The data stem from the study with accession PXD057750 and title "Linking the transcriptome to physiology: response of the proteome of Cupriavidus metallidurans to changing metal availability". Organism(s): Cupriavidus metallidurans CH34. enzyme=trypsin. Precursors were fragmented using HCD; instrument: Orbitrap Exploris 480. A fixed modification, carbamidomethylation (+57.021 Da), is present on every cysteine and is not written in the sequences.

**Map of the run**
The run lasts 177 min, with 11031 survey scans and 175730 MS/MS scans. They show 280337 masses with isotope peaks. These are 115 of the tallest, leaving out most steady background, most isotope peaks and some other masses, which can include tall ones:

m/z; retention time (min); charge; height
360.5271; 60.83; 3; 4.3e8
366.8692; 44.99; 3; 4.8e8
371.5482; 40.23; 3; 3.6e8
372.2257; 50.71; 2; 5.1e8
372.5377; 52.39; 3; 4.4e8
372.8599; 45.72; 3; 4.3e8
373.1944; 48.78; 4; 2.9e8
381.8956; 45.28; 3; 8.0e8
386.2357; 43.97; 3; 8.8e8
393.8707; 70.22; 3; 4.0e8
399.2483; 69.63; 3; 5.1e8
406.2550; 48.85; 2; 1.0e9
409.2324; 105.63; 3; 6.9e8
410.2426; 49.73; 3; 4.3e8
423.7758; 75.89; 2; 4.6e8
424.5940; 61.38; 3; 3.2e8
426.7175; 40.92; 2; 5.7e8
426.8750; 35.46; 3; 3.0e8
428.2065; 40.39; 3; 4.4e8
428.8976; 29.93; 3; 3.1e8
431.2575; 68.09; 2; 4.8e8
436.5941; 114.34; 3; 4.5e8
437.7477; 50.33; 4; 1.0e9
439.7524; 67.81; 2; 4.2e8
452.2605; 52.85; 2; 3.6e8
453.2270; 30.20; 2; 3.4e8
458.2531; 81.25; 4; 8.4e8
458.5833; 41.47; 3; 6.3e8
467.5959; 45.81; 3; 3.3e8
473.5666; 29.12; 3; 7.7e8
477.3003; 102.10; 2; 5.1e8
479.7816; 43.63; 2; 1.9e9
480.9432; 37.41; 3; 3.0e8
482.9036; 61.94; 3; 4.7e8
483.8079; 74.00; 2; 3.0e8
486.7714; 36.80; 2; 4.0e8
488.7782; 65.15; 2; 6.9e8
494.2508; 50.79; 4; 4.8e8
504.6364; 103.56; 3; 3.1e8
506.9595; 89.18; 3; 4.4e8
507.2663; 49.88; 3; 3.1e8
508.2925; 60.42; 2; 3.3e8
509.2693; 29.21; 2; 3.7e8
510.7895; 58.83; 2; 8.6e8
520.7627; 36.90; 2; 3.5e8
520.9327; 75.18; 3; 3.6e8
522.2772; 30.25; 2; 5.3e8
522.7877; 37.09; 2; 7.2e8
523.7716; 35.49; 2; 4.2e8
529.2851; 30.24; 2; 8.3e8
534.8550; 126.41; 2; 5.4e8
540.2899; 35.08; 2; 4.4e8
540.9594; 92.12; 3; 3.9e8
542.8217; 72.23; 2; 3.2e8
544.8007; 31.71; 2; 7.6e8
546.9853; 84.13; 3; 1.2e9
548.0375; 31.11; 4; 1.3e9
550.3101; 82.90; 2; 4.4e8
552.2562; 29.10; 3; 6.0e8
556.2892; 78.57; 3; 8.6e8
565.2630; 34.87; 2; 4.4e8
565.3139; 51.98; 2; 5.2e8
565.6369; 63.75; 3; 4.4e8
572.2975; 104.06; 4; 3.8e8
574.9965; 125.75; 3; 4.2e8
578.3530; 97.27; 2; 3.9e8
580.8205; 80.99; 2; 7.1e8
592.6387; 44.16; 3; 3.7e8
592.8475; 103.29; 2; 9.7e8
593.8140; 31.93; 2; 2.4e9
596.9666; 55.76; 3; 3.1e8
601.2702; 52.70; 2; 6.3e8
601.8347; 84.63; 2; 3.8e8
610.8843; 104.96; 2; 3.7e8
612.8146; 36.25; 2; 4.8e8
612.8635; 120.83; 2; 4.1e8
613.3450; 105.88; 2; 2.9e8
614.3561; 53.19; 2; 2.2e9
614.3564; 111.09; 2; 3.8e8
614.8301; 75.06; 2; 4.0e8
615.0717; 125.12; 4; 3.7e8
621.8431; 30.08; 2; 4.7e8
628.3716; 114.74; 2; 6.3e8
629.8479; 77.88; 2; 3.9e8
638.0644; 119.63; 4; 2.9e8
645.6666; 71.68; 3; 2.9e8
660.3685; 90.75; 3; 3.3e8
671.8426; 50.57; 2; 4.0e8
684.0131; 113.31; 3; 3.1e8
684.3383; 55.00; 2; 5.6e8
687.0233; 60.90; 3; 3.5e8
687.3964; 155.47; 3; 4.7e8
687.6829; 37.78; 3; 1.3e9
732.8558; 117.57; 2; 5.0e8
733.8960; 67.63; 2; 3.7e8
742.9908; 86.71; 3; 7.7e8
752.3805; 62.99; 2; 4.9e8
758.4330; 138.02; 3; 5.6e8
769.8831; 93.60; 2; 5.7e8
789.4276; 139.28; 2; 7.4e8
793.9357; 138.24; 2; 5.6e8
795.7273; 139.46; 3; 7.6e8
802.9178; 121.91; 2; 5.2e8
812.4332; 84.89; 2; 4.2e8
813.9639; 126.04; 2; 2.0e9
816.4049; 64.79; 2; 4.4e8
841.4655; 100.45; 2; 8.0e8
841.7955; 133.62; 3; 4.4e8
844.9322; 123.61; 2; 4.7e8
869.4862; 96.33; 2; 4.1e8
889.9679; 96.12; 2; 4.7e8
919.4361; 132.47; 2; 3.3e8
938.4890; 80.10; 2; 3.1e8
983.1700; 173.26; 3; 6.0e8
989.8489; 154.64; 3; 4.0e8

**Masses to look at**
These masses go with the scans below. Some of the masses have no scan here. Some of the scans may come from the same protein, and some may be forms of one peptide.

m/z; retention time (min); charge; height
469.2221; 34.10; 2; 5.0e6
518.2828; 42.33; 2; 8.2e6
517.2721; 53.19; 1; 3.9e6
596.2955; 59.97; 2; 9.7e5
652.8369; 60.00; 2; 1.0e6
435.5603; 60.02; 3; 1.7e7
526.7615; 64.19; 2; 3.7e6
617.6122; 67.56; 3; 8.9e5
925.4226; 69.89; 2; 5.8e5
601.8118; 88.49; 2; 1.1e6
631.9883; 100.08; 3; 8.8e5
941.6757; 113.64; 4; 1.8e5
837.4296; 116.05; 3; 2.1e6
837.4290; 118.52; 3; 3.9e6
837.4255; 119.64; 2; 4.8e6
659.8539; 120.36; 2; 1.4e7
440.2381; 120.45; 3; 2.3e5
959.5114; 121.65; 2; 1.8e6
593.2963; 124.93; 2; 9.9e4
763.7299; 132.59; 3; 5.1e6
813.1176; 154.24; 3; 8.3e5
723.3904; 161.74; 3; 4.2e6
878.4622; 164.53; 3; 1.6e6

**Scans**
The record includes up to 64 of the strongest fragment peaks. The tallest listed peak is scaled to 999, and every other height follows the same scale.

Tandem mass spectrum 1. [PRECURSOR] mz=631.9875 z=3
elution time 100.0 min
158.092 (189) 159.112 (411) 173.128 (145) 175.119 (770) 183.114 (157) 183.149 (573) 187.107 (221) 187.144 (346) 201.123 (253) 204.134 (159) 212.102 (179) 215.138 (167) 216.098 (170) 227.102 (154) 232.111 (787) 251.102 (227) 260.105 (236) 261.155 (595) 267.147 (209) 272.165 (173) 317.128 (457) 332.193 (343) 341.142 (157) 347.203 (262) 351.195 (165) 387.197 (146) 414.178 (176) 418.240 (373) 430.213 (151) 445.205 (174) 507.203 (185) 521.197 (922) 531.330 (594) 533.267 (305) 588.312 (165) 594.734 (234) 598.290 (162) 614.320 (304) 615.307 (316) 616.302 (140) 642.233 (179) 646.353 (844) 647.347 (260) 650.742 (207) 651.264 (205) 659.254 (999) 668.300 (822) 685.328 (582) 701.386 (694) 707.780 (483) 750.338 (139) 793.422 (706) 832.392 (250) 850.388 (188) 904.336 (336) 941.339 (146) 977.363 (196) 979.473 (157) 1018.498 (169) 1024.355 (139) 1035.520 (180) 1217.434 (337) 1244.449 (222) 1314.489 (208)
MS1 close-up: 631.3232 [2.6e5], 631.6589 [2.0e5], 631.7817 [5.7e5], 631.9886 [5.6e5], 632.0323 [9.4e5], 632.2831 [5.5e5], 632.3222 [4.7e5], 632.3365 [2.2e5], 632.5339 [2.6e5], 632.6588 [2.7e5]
Peak annotations:
  175.119 y1 +R
  347.203 y3 +TA
  418.240 y4 +A
  531.330 y5 +L
  646.353 y6 +D
  793.422 y7 +F
  1035.520 y9 +NQ
  260.105 b2 +CV
  317.128 b3 +G
  430.213 b4 +I
  158.092 y1-NH3
  1018.498 y9-NH3
  232.111 a2
ID: CVGITLSQNQFDLATAR (prob. 0.99)
Protein: Cyclopropane-fatty-acyl-phospholipid synthase (cfa, Q1LK06)

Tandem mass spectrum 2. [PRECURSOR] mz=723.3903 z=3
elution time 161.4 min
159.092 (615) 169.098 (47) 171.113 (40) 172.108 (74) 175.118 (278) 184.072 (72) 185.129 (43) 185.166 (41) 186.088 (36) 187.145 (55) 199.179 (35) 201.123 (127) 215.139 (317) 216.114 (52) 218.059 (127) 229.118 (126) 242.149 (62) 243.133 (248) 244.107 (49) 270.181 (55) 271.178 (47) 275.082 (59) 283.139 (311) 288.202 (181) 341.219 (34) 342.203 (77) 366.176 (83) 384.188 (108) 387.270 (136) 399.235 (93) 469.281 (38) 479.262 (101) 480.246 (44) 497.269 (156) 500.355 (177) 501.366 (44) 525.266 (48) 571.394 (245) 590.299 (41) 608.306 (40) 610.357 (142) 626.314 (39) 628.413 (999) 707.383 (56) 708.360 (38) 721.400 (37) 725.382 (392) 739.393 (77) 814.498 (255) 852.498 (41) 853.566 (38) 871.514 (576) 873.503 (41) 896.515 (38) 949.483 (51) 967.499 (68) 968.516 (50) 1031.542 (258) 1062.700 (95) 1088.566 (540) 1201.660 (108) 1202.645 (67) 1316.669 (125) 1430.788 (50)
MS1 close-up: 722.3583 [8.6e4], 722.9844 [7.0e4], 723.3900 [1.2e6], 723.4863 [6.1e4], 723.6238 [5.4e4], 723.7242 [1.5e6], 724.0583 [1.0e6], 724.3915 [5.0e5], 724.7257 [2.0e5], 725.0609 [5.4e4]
Peak annotations:
  175.118 y1 +R
  288.202 y2 +L
  387.270 y3 +V
  500.355 y4 +L
  571.394 y5 +A
  628.413 y6 +G
  814.498 y7 +W
  871.514 y8 +G
  1031.542 y9 +C
  1088.566 y10 +G
  1201.660 y11 +I
  1316.669 y12 +D
  243.133 b2 +LE
  525.266 b5 +PGQ
  626.314 b6 +T
  739.393 b7 +L
  967.499 b9 +LD
  271.178 y2-NH3
  399.235 y7-NH3++
  608.306 b6-H2O
  215.139 a2
  497.269 a5
  171.113 int. IG
  185.129 int. AL
  186.088 int. GQ
  201.123 int. LD-CO
  216.114 int. GW-CO
  218.059 int. GC
  229.118 int. LD
  242.149 int. GAL
  244.107 int. GW
  275.082 int. GCG
  283.139 int. PGQ
  341.219 int. GALV
  342.203 int. LLD
  384.188 int. PGQT
  610.357 int. PGQTLL
  159.092 imm. W
ID: LEPGQTLLDIGCGWGALVLR (prob. 0.99)
Protein: Cyclopropane-fatty-acyl-phospholipid synthase (cfa, Q1LK06)

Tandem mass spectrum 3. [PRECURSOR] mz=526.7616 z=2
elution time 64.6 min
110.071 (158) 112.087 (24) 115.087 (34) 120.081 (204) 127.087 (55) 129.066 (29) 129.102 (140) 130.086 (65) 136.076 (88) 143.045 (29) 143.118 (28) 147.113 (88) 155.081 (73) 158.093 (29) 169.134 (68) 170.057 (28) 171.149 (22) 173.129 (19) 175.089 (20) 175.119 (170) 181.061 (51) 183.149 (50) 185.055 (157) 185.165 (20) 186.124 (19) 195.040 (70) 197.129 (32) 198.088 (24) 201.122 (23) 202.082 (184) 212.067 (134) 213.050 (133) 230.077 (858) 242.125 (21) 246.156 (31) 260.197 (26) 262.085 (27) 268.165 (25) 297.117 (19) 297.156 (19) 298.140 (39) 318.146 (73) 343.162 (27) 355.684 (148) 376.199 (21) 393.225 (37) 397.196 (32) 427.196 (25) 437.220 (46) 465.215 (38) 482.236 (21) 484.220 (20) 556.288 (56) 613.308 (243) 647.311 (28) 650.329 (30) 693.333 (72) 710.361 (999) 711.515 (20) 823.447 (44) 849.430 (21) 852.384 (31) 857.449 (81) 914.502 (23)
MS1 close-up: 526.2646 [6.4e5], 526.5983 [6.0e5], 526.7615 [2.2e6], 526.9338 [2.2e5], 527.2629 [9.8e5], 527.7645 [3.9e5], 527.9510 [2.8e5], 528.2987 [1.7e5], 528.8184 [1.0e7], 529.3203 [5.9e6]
Peak annotations:
  175.119 y1 +R
  246.156 y2 +A
  393.225 y3 +F
  556.288 y4 +Y
  613.308 y5 +G
  710.361 y6 +P
  355.684 y6++
  823.447 y7 +L
  230.077 b2 +DN
  343.162 b3 +L
  158.093 y1-NH3
  376.199 y3-NH3
  693.333 y6-NH3
  212.067 b2-H2O
  213.050 b2-NH3
  202.082 a2
  127.087 int. PG-CO
  155.081 int. PG
  268.165 int. LPG
  318.146 int. PGY
  465.215 int. PGYF
  112.087 imm. R-NH3
  120.081 imm. F
  136.076 imm. Y
ID: DNLPGYFAR (prob. 0.99)
Protein: Cyclopropane-fatty-acyl-phospholipid synthase (cfa, Q1LK06)

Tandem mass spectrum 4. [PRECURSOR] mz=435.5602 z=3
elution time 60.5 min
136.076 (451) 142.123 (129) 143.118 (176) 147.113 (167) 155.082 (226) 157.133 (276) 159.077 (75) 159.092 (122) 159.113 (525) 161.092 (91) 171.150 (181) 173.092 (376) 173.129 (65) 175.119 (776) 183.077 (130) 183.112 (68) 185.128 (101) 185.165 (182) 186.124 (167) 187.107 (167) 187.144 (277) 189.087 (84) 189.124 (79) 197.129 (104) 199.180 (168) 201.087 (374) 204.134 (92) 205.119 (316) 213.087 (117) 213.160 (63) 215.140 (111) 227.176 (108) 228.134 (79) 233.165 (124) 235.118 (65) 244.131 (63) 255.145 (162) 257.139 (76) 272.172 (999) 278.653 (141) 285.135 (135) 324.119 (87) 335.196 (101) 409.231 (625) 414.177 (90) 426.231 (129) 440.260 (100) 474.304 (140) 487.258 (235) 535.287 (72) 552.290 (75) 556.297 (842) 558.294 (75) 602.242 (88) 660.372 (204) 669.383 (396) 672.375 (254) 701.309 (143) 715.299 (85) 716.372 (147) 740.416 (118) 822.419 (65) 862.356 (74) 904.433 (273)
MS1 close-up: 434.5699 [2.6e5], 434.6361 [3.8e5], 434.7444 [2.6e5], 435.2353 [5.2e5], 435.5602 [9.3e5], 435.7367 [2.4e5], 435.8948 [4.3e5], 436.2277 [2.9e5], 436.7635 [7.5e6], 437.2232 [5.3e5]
Peak annotations:
  147.113 y1 +K
  204.134 y2 +G
  440.260 y4 +HV
  716.372 y6 +FE
  904.433 y8 +GM
  215.140 b2 +IT
  186.124 y2-H2O
  187.107 y2-NH3
  197.129 b2-H2O
  187.144 a2
ID: ITSVGMFEHVGK (prob. 0.90)
Protein: Cyclopropane-fatty-acyl-phospholipid synthase (cfa, Q1LK06)

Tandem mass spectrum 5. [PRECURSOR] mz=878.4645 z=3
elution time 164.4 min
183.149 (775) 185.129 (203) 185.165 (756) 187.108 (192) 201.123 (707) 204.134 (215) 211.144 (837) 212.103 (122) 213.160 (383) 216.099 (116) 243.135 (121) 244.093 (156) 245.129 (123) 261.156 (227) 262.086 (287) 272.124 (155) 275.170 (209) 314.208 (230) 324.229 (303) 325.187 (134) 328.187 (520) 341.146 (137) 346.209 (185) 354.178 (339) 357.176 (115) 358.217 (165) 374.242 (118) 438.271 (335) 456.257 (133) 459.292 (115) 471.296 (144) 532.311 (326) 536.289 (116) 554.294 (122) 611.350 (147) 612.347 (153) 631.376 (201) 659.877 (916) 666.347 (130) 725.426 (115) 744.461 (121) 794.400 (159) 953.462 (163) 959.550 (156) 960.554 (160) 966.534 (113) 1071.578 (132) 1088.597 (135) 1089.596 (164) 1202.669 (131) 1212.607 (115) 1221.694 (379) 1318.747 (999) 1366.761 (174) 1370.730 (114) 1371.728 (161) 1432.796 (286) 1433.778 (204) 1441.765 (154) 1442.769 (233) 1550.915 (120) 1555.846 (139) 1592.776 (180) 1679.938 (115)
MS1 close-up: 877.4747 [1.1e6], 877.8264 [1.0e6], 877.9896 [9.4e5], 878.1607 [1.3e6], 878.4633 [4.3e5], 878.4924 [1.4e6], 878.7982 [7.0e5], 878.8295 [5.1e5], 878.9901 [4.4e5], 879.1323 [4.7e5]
Peak annotations:
  666.347 y5
  953.462 y8 +SEA
  1592.776 y14
  341.146 b4-H2O
ID: EASALPFLLVPSLDNLSEAYVQEK (prob. 0.60)
Protein: Cyclopropane-fatty-acyl-phospholipid synthase (cfa, Q1LK06), if the peptide is right
Probable second peptide in the scan: IVDVGLNELEALTLDHDLVLLAAGK (3+), giving y2 204.134, b2 213.160, y3 275.170, b3 328.187, y4 346.209, y5 459.292

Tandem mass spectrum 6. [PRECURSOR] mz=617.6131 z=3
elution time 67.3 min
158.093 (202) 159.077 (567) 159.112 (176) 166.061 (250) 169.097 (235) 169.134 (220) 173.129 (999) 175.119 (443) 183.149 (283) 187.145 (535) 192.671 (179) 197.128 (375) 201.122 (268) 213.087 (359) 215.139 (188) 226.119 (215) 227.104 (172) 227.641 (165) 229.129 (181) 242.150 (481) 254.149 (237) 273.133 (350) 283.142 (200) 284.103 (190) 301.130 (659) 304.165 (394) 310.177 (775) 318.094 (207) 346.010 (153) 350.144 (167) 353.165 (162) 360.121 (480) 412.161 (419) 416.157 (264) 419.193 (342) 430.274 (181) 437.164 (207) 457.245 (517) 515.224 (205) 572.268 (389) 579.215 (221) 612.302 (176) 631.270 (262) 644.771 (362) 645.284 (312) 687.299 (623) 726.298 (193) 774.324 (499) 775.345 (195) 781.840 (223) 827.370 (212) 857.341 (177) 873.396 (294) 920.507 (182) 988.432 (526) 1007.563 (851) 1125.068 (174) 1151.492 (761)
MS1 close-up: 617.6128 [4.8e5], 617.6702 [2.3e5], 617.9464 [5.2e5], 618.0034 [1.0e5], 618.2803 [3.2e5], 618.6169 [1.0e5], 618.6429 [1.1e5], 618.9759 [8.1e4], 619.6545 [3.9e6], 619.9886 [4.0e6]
Peak annotations:
  310.177 y2 +YK
  457.245 y3 +F
  229.129 y3++
  572.268 y4 +D
  687.299 y5 +N(+0.98)
  774.324 y6 +S
  873.396 y7 +V
  988.432 y8 +D
  1151.492 y9 +Y
  644.771 y10++ +H
  726.298 y11++ +Y
  159.077 b2 +AS
  781.840 y12-NH3++
  254.149 b3-H2O
  631.270 b11-H2O++
  318.094 int. SN(+0.98)D
  416.157 int. HYD
  515.224 int. HYDV
ID: ASIQYHYDVSN(+0.98)DFYK (prob. 0.99)
Protein: Cyclopropane-fatty-acyl-phospholipid synthase (cfa, Q1LK06)

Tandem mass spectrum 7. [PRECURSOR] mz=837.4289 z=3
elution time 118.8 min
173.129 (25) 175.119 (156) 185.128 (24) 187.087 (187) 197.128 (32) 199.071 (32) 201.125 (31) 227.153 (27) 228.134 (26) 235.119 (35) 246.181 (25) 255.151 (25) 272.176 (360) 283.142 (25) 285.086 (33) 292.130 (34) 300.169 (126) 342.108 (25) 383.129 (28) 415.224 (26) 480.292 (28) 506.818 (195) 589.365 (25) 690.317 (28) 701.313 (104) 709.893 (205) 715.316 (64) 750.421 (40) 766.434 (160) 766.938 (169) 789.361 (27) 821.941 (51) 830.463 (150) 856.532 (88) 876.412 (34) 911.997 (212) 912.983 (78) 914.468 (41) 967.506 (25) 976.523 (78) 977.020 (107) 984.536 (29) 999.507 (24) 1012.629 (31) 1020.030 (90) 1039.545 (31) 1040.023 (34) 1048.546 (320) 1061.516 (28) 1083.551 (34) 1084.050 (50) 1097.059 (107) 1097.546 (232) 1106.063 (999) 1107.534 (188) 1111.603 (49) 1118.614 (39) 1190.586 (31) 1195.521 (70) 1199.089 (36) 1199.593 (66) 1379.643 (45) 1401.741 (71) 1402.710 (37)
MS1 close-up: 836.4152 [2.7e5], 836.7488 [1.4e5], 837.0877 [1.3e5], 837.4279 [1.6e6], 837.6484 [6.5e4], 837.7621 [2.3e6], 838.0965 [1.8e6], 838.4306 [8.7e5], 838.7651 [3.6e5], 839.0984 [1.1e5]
Peak annotations:
  175.119 y1 +R
  589.365 y5
  856.532 y8 +PAV
  1012.629 y9 +R
  506.818 y9++
  709.893 y13++
  766.434 y14++ +L
  830.463 y15++ +Q
  911.997 y16++ +Y
  976.523 y17++ +E
  1020.030 y18++ +S
  1048.546 y19++ +G
  1106.063 y20++ +N(+0.98)
  1199.089 y21++ +W
  300.169 b2 +LW
  876.412 b15++
  1401.741 y13-NH3
  821.941 y15-NH3++
  967.506 y17-H2O++
  1039.545 y19-H2O++
  1040.023 y19-NH3++
  1097.059 y20-H2O++
  1097.546 y20-NH3++
  1190.586 y21-NH3++
  272.176 a2
  173.129 int. VT-CO
  201.125 int. VT
  292.130 int. YQ
  766.938 y14++ M+1
  977.020 y17++ M+1
  1199.593 y21++ M+1
ID: LWN(+0.98)GSEYQLGSFDRPAVTLTVR (prob. 0.99)
Protein: Cyclopropane-fatty-acyl-phospholipid synthase (cfa, Q1LK06)

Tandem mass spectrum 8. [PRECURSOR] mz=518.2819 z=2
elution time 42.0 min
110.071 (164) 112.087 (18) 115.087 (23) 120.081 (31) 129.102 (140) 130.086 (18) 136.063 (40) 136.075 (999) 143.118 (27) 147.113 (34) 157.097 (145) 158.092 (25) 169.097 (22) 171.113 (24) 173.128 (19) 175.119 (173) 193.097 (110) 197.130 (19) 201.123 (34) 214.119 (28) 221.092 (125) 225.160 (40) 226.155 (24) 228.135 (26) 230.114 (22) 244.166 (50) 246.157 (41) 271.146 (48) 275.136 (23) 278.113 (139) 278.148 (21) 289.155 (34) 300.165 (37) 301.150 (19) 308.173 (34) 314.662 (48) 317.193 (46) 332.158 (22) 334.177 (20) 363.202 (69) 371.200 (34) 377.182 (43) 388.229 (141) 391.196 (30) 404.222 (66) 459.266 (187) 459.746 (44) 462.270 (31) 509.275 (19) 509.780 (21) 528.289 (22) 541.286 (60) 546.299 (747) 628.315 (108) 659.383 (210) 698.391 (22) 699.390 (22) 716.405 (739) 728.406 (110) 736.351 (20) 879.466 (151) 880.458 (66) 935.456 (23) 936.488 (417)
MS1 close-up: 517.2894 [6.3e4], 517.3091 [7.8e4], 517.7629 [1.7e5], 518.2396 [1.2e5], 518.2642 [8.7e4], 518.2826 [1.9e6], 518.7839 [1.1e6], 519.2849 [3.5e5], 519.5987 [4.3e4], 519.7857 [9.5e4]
Peak annotations:
  175.119 y1 +R
  246.157 y2 +A
  317.193 y3 +A
  388.229 y4 +A
  459.266 y5 +A
  546.299 y6 +S
  659.383 y7 +L
  716.405 y8 +G
  879.466 y9 +Y
  936.488 y10 +G
  157.097 b2 +VG
  377.182 b4 +YG
  158.092 y1-NH3
  300.165 y3-NH3
  371.200 y4-NH3
  528.289 y6-H2O
  698.391 y8-H2O
  459.746 y10-H2O++
  129.102 a2
  509.275 precursor-H2O++
  143.118 int. GL-CO
  171.113 int. GL
  173.128 int. LS-CO
  193.097 int. GY-CO
  201.123 int. LS
  214.119 int. AAA
  221.092 int. GY
  230.114 int. SAA
  278.113 int. GYG
  301.150 int. SAAA
  334.177 int. YGL
  391.196 int. GYGL
  112.087 imm. R-NH3
  136.075 imm. Y
  509.780 precursor-H2O++ M+1
ID: VGYGLSAAAAR (prob. 0.99)
Protein: Cyclopropane-fatty-acyl-phospholipid synthase (cfa, Q1LK06)

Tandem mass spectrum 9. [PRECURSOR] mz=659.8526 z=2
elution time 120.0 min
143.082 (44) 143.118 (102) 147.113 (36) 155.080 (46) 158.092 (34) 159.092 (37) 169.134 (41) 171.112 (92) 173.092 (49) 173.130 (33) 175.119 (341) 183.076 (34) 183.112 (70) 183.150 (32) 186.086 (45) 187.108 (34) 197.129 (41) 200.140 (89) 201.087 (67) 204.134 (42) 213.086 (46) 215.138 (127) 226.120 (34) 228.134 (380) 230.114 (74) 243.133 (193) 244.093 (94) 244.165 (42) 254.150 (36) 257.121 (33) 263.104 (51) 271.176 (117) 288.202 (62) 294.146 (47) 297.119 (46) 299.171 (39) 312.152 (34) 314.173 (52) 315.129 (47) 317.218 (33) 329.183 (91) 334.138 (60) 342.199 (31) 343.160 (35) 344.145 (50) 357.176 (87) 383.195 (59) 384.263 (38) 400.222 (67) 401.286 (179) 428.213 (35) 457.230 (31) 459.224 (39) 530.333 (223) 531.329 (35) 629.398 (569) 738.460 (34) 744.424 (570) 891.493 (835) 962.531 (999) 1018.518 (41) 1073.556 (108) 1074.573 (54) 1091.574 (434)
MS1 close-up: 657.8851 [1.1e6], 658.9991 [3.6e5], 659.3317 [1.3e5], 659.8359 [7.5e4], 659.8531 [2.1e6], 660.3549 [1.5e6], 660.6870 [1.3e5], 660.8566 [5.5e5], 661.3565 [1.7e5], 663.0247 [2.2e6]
Peak annotations:
  175.119 y1 +R
  288.202 y2 +L
  401.286 y3 +L
  530.333 y4 +E
  629.398 y5 +V
  744.424 y6 +D
  891.493 y7 +F
  962.531 y8 +A
  1091.574 y9 +E
  228.134 b3 +GGL
  357.176 b4 +E
  428.213 b5 +A
  158.092 y1-NH3
  271.176 y2-NH3
  384.263 y3-NH3
  1073.556 y9-H2O
  200.140 a3
  329.183 a4
  143.118 int. GL-CO
  171.112 int. GL
  173.092 int. EA-CO
  183.076 int. EA-H2O
  201.087 int. EA
  215.138 int. LE-CO
  243.133 int. LE
  263.104 int. FD
  314.173 int. LEA
  334.138 int. AFD
  344.145 int. DVE
  457.230 int. DVEL
ID: GGLEAFDVELLR (prob. 0.99)
Protein: Cyclopropane-fatty-acyl-phospholipid synthase (cfa, Q1LK06)

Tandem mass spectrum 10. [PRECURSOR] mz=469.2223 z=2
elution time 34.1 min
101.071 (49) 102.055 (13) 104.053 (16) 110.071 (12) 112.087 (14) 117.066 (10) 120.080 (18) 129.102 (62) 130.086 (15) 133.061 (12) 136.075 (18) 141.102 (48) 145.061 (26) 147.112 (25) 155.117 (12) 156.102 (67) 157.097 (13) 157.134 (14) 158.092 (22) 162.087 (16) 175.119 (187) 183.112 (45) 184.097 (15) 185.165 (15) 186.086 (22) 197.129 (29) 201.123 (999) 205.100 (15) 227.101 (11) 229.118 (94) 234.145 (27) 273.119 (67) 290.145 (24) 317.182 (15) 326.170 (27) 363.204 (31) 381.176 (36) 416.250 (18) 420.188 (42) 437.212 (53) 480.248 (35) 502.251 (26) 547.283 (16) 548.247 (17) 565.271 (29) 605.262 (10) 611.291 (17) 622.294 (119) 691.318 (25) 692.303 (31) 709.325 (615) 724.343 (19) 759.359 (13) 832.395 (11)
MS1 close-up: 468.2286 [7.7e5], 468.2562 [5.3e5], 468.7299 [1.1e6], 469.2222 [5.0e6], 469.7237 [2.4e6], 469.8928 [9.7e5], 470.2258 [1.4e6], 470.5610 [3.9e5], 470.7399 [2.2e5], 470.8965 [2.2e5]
Peak annotations:
  175.119 y1 +R
  290.145 y2 +D
  437.212 y3 +F
  565.271 y4 +Q
  622.294 y5 +G
  709.325 y6 +S
  229.118 b2 +DI
  158.092 y1-NH3
  273.119 y2-NH3
  420.188 y3-NH3
  548.247 y4-NH3
  605.262 y5-NH3
  691.318 y6-H2O
  692.303 y6-NH3
  201.123 a2
  117.066 int. SG-CO
  145.061 int. SG
  186.086 int. GQ
  101.071 imm. Q
  112.087 imm. R-NH3
  120.080 imm. F
ID: DISGQFDR (prob. 0.99)
Protein: Cyclopropane-fatty-acyl-phospholipid synthase (cfa, Q1LK06)

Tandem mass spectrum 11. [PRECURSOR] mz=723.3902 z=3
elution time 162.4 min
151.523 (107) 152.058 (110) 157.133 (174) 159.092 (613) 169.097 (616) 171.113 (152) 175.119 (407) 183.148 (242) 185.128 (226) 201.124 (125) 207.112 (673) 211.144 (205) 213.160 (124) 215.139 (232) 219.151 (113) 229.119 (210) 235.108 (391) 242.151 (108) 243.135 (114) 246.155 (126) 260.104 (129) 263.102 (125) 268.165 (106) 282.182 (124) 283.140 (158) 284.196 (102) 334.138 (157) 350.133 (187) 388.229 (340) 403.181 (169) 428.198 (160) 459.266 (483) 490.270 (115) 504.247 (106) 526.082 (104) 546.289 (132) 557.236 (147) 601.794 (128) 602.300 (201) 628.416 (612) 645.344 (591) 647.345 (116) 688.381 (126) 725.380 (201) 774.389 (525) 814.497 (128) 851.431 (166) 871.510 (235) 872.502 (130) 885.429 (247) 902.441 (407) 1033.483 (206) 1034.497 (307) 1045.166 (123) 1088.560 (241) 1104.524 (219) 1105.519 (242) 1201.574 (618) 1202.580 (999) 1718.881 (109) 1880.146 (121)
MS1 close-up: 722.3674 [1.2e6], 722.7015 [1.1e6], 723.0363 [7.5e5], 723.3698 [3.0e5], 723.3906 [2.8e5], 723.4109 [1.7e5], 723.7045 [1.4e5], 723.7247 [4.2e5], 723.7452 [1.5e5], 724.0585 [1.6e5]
The same precursor as scan 2. Recurring here: that scan's b2, y1, y6, y7, y8 and y10.
Peak annotations:
  175.119 y1 +R
  628.416 y6
  814.497 y7 +W
  871.510 y8 +G
  1088.560 y10 +GC
  243.135 b2 +LE
  215.139 a2
  159.092 imm. W
ID: LEPGQTLLDIGCGWGALVLR (prob. 0.90)
Protein: Cyclopropane-fatty-acyl-phospholipid synthase (cfa, Q1LK06)
Probable second peptide in the scan: AYADFVLALPAMQEWAAAAR (3+), giving b2 235.108, y2 246.155, y4 388.229, y5 459.266, y6 645.344, y7 774.389, b8 851.431, y9 1033.483, y10 1104.524, y11 1201.574

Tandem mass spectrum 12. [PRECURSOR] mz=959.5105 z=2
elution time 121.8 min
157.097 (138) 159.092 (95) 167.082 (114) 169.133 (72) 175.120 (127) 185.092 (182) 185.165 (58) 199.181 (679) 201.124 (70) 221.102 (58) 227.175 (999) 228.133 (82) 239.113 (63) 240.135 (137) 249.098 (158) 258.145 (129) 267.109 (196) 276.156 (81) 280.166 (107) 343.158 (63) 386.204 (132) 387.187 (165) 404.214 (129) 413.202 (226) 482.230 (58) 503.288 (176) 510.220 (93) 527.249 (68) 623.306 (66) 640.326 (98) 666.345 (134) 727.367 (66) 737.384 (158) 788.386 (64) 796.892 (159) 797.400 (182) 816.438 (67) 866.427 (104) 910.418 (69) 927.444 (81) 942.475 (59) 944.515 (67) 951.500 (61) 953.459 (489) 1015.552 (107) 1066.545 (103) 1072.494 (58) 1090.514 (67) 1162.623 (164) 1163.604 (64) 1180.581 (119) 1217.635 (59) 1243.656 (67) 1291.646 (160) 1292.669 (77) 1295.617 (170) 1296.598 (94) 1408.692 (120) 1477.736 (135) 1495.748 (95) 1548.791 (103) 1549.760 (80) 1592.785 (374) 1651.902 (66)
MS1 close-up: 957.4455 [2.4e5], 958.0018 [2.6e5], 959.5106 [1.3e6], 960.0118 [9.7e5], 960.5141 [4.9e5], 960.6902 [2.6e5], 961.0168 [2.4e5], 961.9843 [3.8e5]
Peak annotations:
  276.156 y2 +EK
  404.214 y3 +Q
  503.288 y4 +V
  666.345 y5 +Y
  737.384 y6 +A
  866.427 y7 +E
  953.459 y8 +S
  1066.545 y9 +L
  1180.581 y10 +N
  1295.617 y11 +D
  1408.692 y12 +L
  1495.748 y13 +S
  1592.785 y14 +P
  796.892 y14++
  227.175 b2 +LL
  258.145 y2-H2O
  386.204 y3-H2O
  387.187 y3-NH3
  1477.736 y13-H2O
  788.386 y14-NH3++
  199.181 a2
  157.097 int. PS-CO
  167.082 int. PS-H2O
  185.092 int. PS
  201.124 int. SL
  228.133 int. NL
  413.202 int. PSLD
  527.249 int. PSLDN
  797.400 y14++ M+1
ID: LLVPSLDNLSEAYVQEK (prob. 0.99)
Protein: Cyclopropane-fatty-acyl-phospholipid synthase (cfa, Q1LK06)

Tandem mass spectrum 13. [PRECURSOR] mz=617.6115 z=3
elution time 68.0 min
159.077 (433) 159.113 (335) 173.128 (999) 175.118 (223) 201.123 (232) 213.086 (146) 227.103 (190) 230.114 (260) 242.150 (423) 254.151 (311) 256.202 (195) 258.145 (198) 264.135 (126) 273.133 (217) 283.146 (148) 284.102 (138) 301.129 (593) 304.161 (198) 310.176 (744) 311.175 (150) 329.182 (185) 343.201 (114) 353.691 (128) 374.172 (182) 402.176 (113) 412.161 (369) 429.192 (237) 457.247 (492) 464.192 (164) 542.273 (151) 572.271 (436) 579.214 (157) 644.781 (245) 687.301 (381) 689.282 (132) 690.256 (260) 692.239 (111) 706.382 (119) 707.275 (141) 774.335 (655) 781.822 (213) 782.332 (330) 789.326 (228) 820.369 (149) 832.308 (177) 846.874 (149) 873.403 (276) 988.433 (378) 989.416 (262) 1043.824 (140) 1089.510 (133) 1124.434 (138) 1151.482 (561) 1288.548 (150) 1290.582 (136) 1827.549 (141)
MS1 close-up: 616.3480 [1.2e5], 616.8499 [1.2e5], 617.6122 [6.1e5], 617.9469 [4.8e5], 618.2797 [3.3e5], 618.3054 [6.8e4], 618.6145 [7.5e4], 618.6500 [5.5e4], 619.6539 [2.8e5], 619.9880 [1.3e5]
Same precursor as scan 6. Recurring here: scan 6's y3, y4, y5, y6, y7, y8, y9 and y10++.
Peak annotations:
  310.176 y2 +YK
  457.247 y3 +F
  572.271 y4 +D
  687.301 y5 +N(+0.98)
  774.335 y6 +S
  873.403 y7 +V
  988.433 y8 +D
  1151.482 y9 +Y
  1288.548 y10 +H
  644.781 y10++
  846.874 y13++ +IQY
  159.077 b2 +AS
  781.822 y12-NH3++
  254.151 b3-H2O
  689.282 b12-NH3++
  311.175 int. SIQ-H2O
  329.182 int. SIQ
  429.192 int. QYH
  464.192 int. YHY
  542.273 int. IQYH
ID: ASIQYHYDVSN(+0.98)DFYK (prob. 0.99)
Protein: Cyclopropane-fatty-acyl-phospholipid synthase (cfa, Q1LK06)

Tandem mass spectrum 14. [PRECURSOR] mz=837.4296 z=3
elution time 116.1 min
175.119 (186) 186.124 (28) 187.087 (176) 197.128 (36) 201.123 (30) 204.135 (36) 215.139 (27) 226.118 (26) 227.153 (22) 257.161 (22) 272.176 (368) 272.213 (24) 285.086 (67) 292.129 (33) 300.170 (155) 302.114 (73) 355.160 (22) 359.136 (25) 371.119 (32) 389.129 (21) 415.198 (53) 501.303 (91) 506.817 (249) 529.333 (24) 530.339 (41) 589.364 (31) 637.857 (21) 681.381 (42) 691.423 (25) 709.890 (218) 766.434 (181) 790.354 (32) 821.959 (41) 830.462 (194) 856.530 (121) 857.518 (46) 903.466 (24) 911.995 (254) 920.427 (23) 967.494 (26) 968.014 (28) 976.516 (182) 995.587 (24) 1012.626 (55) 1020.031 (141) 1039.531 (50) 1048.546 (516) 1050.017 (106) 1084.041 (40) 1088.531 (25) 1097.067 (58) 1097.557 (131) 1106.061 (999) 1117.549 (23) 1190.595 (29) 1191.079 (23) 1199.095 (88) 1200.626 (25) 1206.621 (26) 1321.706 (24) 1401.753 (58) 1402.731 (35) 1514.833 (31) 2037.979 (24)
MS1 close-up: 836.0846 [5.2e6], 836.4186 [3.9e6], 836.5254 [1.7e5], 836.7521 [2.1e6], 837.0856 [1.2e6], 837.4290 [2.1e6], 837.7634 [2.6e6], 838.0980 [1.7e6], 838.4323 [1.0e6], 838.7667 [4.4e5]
The same precursor as scan 7, but 3 min earlier. Recurring here: scan 7's y14++, y15++, y16++, y17++, y18++, y19++, y20++ and y21++.
Peak annotations:
  175.119 y1 +R
  589.364 y5
  856.530 y8 +PAV
  1012.626 y9 +R
  506.817 y9++
  681.381 y12++ +SFD
  709.890 y13++ +G
  766.434 y14++ +L
  830.462 y15++ +Q
  911.995 y16++ +Y
  976.516 y17++ +E
  1020.031 y18++ +S
  1048.546 y19++ +G
  1106.061 y20++ +N(+0.98)
  1199.095 y21++ +W
  300.170 b2 +LW
  415.198 b3 +N(+0.98)
  257.161 y2-NH3
  1401.753 y13-NH3
  1514.833 y14-NH3
  1039.531 y19-H2O++
  272.176 a2
  197.128 int. TL-H2O
  201.123 int. VT
  215.139 int. TL
  292.129 int. YQ
  302.114 int. WN(+0.98)
  359.136 int. WN(+0.98)G
  389.129 int. N(+0.98)GSE
ID: LWN(+0.98)GSEYQLGSFDRPAVTLTVR (prob. 0.99)
Protein: Cyclopropane-fatty-acyl-phospholipid synthase (cfa, Q1LK06)

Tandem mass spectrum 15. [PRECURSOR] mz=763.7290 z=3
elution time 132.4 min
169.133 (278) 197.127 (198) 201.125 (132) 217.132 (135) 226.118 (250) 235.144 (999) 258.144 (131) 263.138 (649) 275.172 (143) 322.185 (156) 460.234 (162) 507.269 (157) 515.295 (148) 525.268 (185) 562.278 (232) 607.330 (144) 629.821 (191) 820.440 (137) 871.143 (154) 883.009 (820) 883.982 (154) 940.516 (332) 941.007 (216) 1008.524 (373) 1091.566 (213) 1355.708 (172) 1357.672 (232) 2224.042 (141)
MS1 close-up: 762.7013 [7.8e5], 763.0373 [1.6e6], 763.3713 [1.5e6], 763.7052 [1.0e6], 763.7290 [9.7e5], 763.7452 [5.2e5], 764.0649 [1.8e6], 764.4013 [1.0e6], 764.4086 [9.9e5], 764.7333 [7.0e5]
Peak annotations:
  275.172 y2 +QK
  1008.524 y9
  1355.708 y12 +PHI
  263.138 b2 +YV
  507.269 b4 +FP
  258.144 y2-NH3
  235.144 a2
  525.268 int. PQGEL
ID: YVFPQGELPHIGMVLTTMQK (prob. 0.90)
Protein: Cyclopropane-fatty-acyl-phospholipid synthase (cfa, Q1LK06)

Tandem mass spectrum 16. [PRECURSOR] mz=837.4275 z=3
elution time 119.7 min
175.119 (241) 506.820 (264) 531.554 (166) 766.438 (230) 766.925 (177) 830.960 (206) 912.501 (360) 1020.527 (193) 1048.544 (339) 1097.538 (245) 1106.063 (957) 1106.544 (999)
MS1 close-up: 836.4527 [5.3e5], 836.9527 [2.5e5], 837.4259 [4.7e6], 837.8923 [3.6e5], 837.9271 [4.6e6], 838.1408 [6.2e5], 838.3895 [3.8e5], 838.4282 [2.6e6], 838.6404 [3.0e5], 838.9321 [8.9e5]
Same precursor as scan 7. A modification may sit on another residue here, which would move the fragments between the two sites. Shared peaks include scan 7's y1, y9++, y14++ and y20++.
Peak annotations:
  175.119 y1 +R
  506.820 y9++
  766.438 y14++
  830.960 y15++ +Q(+0.98)
  912.501 y16++ +Y
  1020.527 y18++ +SE
  1106.063 y20++ +NG
ID: LWNGSEYQ(+0.98)LGSFDRPAVTLTVR (prob. 0.70) / LWN(+0.98)GSEYQLGSFDRPAVTLTVR (prob. 0.15)
The doubt is over which residue is modified.
Protein: Cyclopropane-fatty-acyl-phospholipid synthase (cfa, Q1LK06)

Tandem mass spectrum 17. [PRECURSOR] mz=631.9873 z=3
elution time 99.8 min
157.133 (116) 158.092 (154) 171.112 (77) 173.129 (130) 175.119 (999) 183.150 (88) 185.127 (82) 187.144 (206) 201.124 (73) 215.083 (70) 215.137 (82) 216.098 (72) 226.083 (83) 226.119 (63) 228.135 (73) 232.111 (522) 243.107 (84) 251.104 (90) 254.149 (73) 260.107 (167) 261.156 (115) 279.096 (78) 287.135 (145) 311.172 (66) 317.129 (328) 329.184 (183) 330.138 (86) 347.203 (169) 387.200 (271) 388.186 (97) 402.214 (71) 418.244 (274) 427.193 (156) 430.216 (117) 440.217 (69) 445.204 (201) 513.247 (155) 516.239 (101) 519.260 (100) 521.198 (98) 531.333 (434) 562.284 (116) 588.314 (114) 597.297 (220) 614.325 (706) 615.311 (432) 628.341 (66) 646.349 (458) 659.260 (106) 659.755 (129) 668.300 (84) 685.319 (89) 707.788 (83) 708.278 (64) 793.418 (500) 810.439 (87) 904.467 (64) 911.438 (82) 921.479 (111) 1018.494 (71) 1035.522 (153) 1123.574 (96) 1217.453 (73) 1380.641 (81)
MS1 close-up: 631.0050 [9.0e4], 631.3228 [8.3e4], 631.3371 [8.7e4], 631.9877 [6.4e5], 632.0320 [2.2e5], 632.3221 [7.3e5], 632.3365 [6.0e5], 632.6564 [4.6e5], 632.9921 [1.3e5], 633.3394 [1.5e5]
Same precursor as scan 1 and at about the same time. The peaks in common include that scan's b4, y1, y3, y4, y5, y6, y7 and y9.
Peak annotations:
  175.119 y1 +R
  347.203 y3 +TA
  418.244 y4 +A
  531.333 y5 +L
  646.349 y6 +D
  793.418 y7 +F
  921.479 y8 +Q
  1035.522 y9 +N
  260.107 b2 +CV
  317.129 b3 +G
  430.216 b4 +I
  158.092 y1-NH3
  628.341 y6-H2O
  904.467 y8-NH3
  1018.494 y9-NH3
  513.247 b5-H2O
  232.111 a2
  157.133 int. LA-CO
  171.112 int. GI
  173.129 int. LS-CO
  185.127 int. LA
  187.144 int. IT-CO
  201.124 int. LS
  215.137 int. IT
  216.098 int. SQ
  243.107 int. QN
  311.172 int. LSQ-H2O
  329.184 int. LSQ
  330.138 int. SQN
ID: CVGITLSQNQFDLATAR (prob. 0.99)
Protein: Cyclopropane-fatty-acyl-phospholipid synthase (cfa, Q1LK06)

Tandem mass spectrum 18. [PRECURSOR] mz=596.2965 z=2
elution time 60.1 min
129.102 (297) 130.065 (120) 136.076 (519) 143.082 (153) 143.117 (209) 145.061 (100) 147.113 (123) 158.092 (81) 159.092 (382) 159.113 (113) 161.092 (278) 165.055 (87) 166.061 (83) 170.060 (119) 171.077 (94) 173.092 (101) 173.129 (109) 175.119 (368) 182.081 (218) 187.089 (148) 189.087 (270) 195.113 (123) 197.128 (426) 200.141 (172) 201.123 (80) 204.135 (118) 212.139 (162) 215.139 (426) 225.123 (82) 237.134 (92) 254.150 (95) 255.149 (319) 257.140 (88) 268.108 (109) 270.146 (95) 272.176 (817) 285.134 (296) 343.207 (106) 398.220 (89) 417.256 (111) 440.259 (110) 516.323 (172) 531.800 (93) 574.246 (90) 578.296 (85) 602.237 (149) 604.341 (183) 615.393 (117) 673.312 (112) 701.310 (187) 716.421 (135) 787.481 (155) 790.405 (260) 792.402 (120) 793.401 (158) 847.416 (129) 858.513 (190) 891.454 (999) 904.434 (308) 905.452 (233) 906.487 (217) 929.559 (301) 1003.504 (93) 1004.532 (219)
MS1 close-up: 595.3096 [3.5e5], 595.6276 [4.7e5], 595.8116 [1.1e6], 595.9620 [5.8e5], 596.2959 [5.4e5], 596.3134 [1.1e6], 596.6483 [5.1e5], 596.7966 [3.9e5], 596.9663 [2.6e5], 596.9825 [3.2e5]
Against scan 4, this peptide measures about 113.08 Da lighter. Shared peaks include that scan's y1, y2, y4 and y8.
Peak annotations:
  147.113 y1 +K
  204.135 y2 +G
  440.259 y4 +HV
  847.416 y7 +MFE
  904.434 y8 +G
  1003.504 y9 +V
  189.087 b2 +TS
  129.102 y1-H2O
  171.077 b2-H2O
  270.146 b3-H2O
  161.092 a2
ID: TSVGMFEHVGK (prob. 0.85)
Protein: Cyclopropane-fatty-acyl-phospholipid synthase (cfa, Q1LK06)

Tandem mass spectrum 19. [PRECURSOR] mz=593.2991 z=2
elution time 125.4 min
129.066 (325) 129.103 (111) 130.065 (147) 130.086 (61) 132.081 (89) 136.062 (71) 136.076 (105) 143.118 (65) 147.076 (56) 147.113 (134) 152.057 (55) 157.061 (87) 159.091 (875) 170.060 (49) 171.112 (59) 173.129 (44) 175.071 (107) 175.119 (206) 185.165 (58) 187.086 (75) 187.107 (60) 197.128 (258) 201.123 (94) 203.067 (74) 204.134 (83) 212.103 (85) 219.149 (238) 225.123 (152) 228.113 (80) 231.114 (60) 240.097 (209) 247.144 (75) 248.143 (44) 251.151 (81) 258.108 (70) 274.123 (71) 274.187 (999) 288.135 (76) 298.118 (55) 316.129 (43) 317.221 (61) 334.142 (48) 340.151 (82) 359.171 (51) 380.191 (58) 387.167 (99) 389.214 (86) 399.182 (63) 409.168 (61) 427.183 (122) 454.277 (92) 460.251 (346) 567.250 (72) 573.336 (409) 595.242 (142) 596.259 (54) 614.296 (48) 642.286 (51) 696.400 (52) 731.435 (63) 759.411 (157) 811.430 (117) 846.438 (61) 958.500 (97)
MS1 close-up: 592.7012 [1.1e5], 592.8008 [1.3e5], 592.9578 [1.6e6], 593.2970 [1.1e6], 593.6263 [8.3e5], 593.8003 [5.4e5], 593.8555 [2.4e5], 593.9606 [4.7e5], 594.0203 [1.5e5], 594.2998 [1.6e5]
Peak annotations:
  175.119 y1 +R
  274.187 y2 +V
  389.214 y3 +D
  460.251 y4 +A
  573.336 y5 +I
  759.411 y6 +W
  846.438 y7 +S
  225.123 b2 +(-17.03)-QL
  340.151 b3 +D
  427.183 b4 +S
  409.168 b4-H2O
  197.128 a2
  175.071 int. DS-CO
  203.067 int. DS
  159.091 imm. W
ID: (-17.03)-QLDSWIADVR (prob. 0.99)
Protein: Cyclopropane-fatty-acyl-phospholipid synthase (cfa, Q1LK06)
Probable second peptide in the scan: EQFVEWFDLEHLGK (3+), giving y1 147.113, y2 204.134, b2 258.108, y4 454.277, y6 696.400, y7 811.430, y8 958.500

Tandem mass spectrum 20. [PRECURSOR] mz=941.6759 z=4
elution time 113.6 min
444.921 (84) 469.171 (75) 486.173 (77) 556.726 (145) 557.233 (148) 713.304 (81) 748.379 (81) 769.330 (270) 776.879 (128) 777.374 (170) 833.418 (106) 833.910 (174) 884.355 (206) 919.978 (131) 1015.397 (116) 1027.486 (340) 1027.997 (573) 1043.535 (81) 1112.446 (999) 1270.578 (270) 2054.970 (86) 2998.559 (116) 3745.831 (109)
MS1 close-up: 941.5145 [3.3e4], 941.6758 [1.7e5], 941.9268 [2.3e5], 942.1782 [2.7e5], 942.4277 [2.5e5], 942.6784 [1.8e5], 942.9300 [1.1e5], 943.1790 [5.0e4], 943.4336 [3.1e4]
Peak annotations:
  769.330 y7
  884.355 y8 +D
  1015.397 y9 +M
  1112.446 y10 +P
  556.726 y10++
  776.879 b15++
  833.418 b16++ +I
  1027.486 b20++
  777.374 b15++ M+1
ID: MRDLLAEGGVAMNHGITATDPDSGEIPMDGSGFMDR (prob. 0.60)
Protein: Cyclopropane-fatty-acyl-phospholipid synthase (cfa, Q1LK06), if the peptide is right

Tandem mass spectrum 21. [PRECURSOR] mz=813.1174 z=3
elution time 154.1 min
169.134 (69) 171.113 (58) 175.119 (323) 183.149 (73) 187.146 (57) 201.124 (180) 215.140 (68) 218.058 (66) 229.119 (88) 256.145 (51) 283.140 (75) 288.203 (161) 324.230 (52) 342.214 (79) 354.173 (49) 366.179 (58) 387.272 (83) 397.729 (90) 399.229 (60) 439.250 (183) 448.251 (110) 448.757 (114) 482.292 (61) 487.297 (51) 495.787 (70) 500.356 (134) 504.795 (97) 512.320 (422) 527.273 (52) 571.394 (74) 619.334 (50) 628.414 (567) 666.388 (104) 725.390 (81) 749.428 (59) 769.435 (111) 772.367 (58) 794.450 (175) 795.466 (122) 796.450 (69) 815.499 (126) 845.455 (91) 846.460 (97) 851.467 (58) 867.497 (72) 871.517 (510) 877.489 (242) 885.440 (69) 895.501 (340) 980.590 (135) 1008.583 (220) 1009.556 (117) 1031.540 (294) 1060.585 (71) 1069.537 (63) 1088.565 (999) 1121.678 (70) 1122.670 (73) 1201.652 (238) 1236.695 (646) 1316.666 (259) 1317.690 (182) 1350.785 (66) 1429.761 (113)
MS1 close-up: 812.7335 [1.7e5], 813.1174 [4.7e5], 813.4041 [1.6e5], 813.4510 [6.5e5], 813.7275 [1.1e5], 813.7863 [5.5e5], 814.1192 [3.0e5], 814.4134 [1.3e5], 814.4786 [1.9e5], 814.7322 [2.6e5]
Relative to scan 2, the neutral mass is about 269.18 Da heavier. Recurring here: scan 2's y4, y5, y6, y8, y9, y10, y11 and y12. Shifted by that mass: scan 2's b2 to 512.320 (b4 here), b5 to 794.450 (b7 here), b6 to 895.501 (b8 here), b7 to 1008.583 (b9 here), b9 to 1236.695 (b11 here).
Peak annotations:
  175.119 y1 +R
  288.203 y2 +L
  387.272 y3 +V
  500.356 y4 +L
  571.394 y5 +A
  628.414 y6 +G
  871.517 y8 +GW
  1031.540 y9 +C
  1088.565 y10 +G
  1201.652 y11 +I
  1316.666 y12 +D
  1429.761 y13 +L
  512.320 b4
  666.388 b6 +PG
  794.450 b7 +Q
  397.729 b7++
  895.501 b8 +T
  448.251 b8++
  1008.583 b9 +L
  504.795 b9++
  1121.678 b10 +L
  1236.695 b11 +D
  877.489 b8-H2O
  439.250 b8-H2O++
  495.787 b9-H2O++
  980.590 a9
  171.113 int. IG
  187.146 int. TL-CO
  201.124 int. LD-CO
  215.140 int. TL
  218.058 int. GC
  229.119 int. LD
  283.140 int. PGQ
  448.757 b8++ M+1
ID: IRLEPGQTLLDIGCGWGALVLR (prob. 0.99)
Protein: Cyclopropane-fatty-acyl-phospholipid synthase (cfa, Q1LK06)

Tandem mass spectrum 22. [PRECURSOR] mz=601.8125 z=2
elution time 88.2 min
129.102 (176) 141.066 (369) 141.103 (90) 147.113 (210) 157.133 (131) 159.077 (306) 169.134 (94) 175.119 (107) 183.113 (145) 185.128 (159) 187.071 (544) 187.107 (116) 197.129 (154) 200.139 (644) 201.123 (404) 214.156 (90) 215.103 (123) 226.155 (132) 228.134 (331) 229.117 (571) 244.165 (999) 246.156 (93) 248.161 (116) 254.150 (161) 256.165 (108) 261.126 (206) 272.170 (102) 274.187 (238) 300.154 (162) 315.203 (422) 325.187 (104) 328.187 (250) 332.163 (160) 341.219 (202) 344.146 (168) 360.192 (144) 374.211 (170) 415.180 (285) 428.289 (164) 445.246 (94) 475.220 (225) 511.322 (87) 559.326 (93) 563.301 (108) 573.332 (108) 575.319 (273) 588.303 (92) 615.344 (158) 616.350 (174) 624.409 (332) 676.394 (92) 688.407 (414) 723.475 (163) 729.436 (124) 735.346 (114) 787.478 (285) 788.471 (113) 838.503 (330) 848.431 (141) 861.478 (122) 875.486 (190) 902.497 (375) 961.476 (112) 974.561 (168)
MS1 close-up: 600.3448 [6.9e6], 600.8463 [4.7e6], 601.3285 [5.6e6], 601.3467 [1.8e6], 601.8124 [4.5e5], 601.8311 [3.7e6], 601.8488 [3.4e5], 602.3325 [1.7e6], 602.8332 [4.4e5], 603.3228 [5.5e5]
Compared with scan 19, the neutral mass is about 17.03 Da heavier. The peaks in common include scan 19's y1, y2 and y5.
Peak annotations:
  175.119 y1 +R
  274.187 y2 +V
  573.332 y5 +IAD
  961.476 y8 +DSW
  214.156 a2
ID: QLDSWIADVR (prob. 0.90)
Protein: Cyclopropane-fatty-acyl-phospholipid synthase (cfa, Q1LK06)
Probable second peptide in the scan: ADLDVIM(+15.99)IAPK (2+), giving y1 147.113, b2 187.071, y2 244.165, b3 300.154, y3 315.203, b4 415.180, y4 428.289, y5 575.319, y6 688.407, y7 787.478, y8 902.497

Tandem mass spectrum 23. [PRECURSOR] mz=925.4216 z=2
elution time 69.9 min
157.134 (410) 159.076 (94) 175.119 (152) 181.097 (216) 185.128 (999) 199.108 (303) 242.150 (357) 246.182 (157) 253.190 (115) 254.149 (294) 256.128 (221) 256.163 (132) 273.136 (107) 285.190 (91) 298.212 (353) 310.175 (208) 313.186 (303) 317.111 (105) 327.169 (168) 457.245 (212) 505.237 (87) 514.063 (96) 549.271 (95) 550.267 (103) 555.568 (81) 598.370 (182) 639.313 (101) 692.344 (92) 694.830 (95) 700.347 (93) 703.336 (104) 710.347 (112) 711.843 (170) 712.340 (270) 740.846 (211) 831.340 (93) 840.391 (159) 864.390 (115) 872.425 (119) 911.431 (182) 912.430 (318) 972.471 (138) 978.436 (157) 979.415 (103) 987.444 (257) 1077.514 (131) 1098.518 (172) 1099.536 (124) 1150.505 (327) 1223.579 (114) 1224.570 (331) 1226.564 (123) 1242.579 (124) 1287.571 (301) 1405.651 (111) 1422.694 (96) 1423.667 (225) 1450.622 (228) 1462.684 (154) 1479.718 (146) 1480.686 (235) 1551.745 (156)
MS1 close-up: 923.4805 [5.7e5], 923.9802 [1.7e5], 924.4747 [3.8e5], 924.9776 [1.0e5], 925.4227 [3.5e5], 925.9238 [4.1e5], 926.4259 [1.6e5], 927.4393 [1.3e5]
Relative to scan 13, the neutral mass is about 0.98 Da lighter. Recurring here: scan 13's b2, y2 and y3. Moved by the same mass: scan 13's y7 to 872.425, y8 to 987.444, y9 to 1150.505, y10 to 1287.571.
Peak annotations:
  310.175 y2 +YK
  457.245 y3 +F
  872.425 y7
  987.444 y8 +D
  1150.505 y9 +Y
  1287.571 y10 +H
  1450.622 y11 +Y
  159.076 b2 +AS
  700.347 b6
  978.436 b8 +YD
  1077.514 b9 +V
  254.149 b3-H2O
  317.111 int. SND
ID: ASIQYHYDVSNDFYK (prob. 0.99)
Protein: Cyclopropane-fatty-acyl-phospholipid synthase (cfa, Q1LK06)

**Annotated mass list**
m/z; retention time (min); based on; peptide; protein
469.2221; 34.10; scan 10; DISGQFDR; cfa
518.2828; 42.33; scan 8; VGYGLSAAAAR; cfa
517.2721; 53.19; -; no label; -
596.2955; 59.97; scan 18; TSVGMFEHVGK; cfa
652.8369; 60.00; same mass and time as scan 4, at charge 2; ITSVGMFEHVGK; cfa
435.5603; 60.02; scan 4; ITSVGMFEHVGK; cfa
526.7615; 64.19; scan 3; DNLPGYFAR; cfa
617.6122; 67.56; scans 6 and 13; ASIQYHYDVSN(+0.98)DFYK; cfa
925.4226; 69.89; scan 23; ASIQYHYDVSNDFYK; cfa
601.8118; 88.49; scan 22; QLDSWIADVR; cfa
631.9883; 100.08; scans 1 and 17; CVGITLSQNQFDLATAR; cfa
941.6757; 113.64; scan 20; MRDLLAEGGVAMNHGITATDPDSGEIPMDGSGFMDR (uncertain); cfa, if the peptide is right
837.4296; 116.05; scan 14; LWN(+0.98)GSEYQLGSFDRPAVTLTVR; cfa
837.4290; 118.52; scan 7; LWN(+0.98)GSEYQLGSFDRPAVTLTVR; cfa
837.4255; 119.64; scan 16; LWNGSEYQ(+0.98)LGSFDRPAVTLTVR (site uncertain); cfa
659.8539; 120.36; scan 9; GGLEAFDVELLR; cfa
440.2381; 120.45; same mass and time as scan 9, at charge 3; GGLEAFDVELLR; cfa
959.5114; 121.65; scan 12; LLVPSLDNLSEAYVQEK; cfa
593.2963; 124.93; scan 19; (-17.03)-QLDSWIADVR; cfa
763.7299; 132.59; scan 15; YVFPQGELPHIGMVLTTMQK; cfa
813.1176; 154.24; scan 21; IRLEPGQTLLDIGCGWGALVLR; cfa
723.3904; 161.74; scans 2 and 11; LEPGQTLLDIGCGWGALVLR; cfa
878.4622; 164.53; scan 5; EASALPFLLVPSLDNLSEAYVQEK (uncertain); cfa, if the peptide is right

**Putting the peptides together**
- Scans 1, 2, 3, 4, 6, 7, 8, 9, 10, 11, 12, 13, 14, 15, 16, 17, 18, 19, 21, 22 and 23: 14 peptides of Cyclopropane-fatty-acyl-phospholipid synthase (cfa, Q1LK06). These scans cover residues 10-19, 30-51, 59-75, 88-98, 120-134, 170-191, 200-216, 235-263 and 300-331 of its 413 residues. Scans 5 and 20 may belong here too.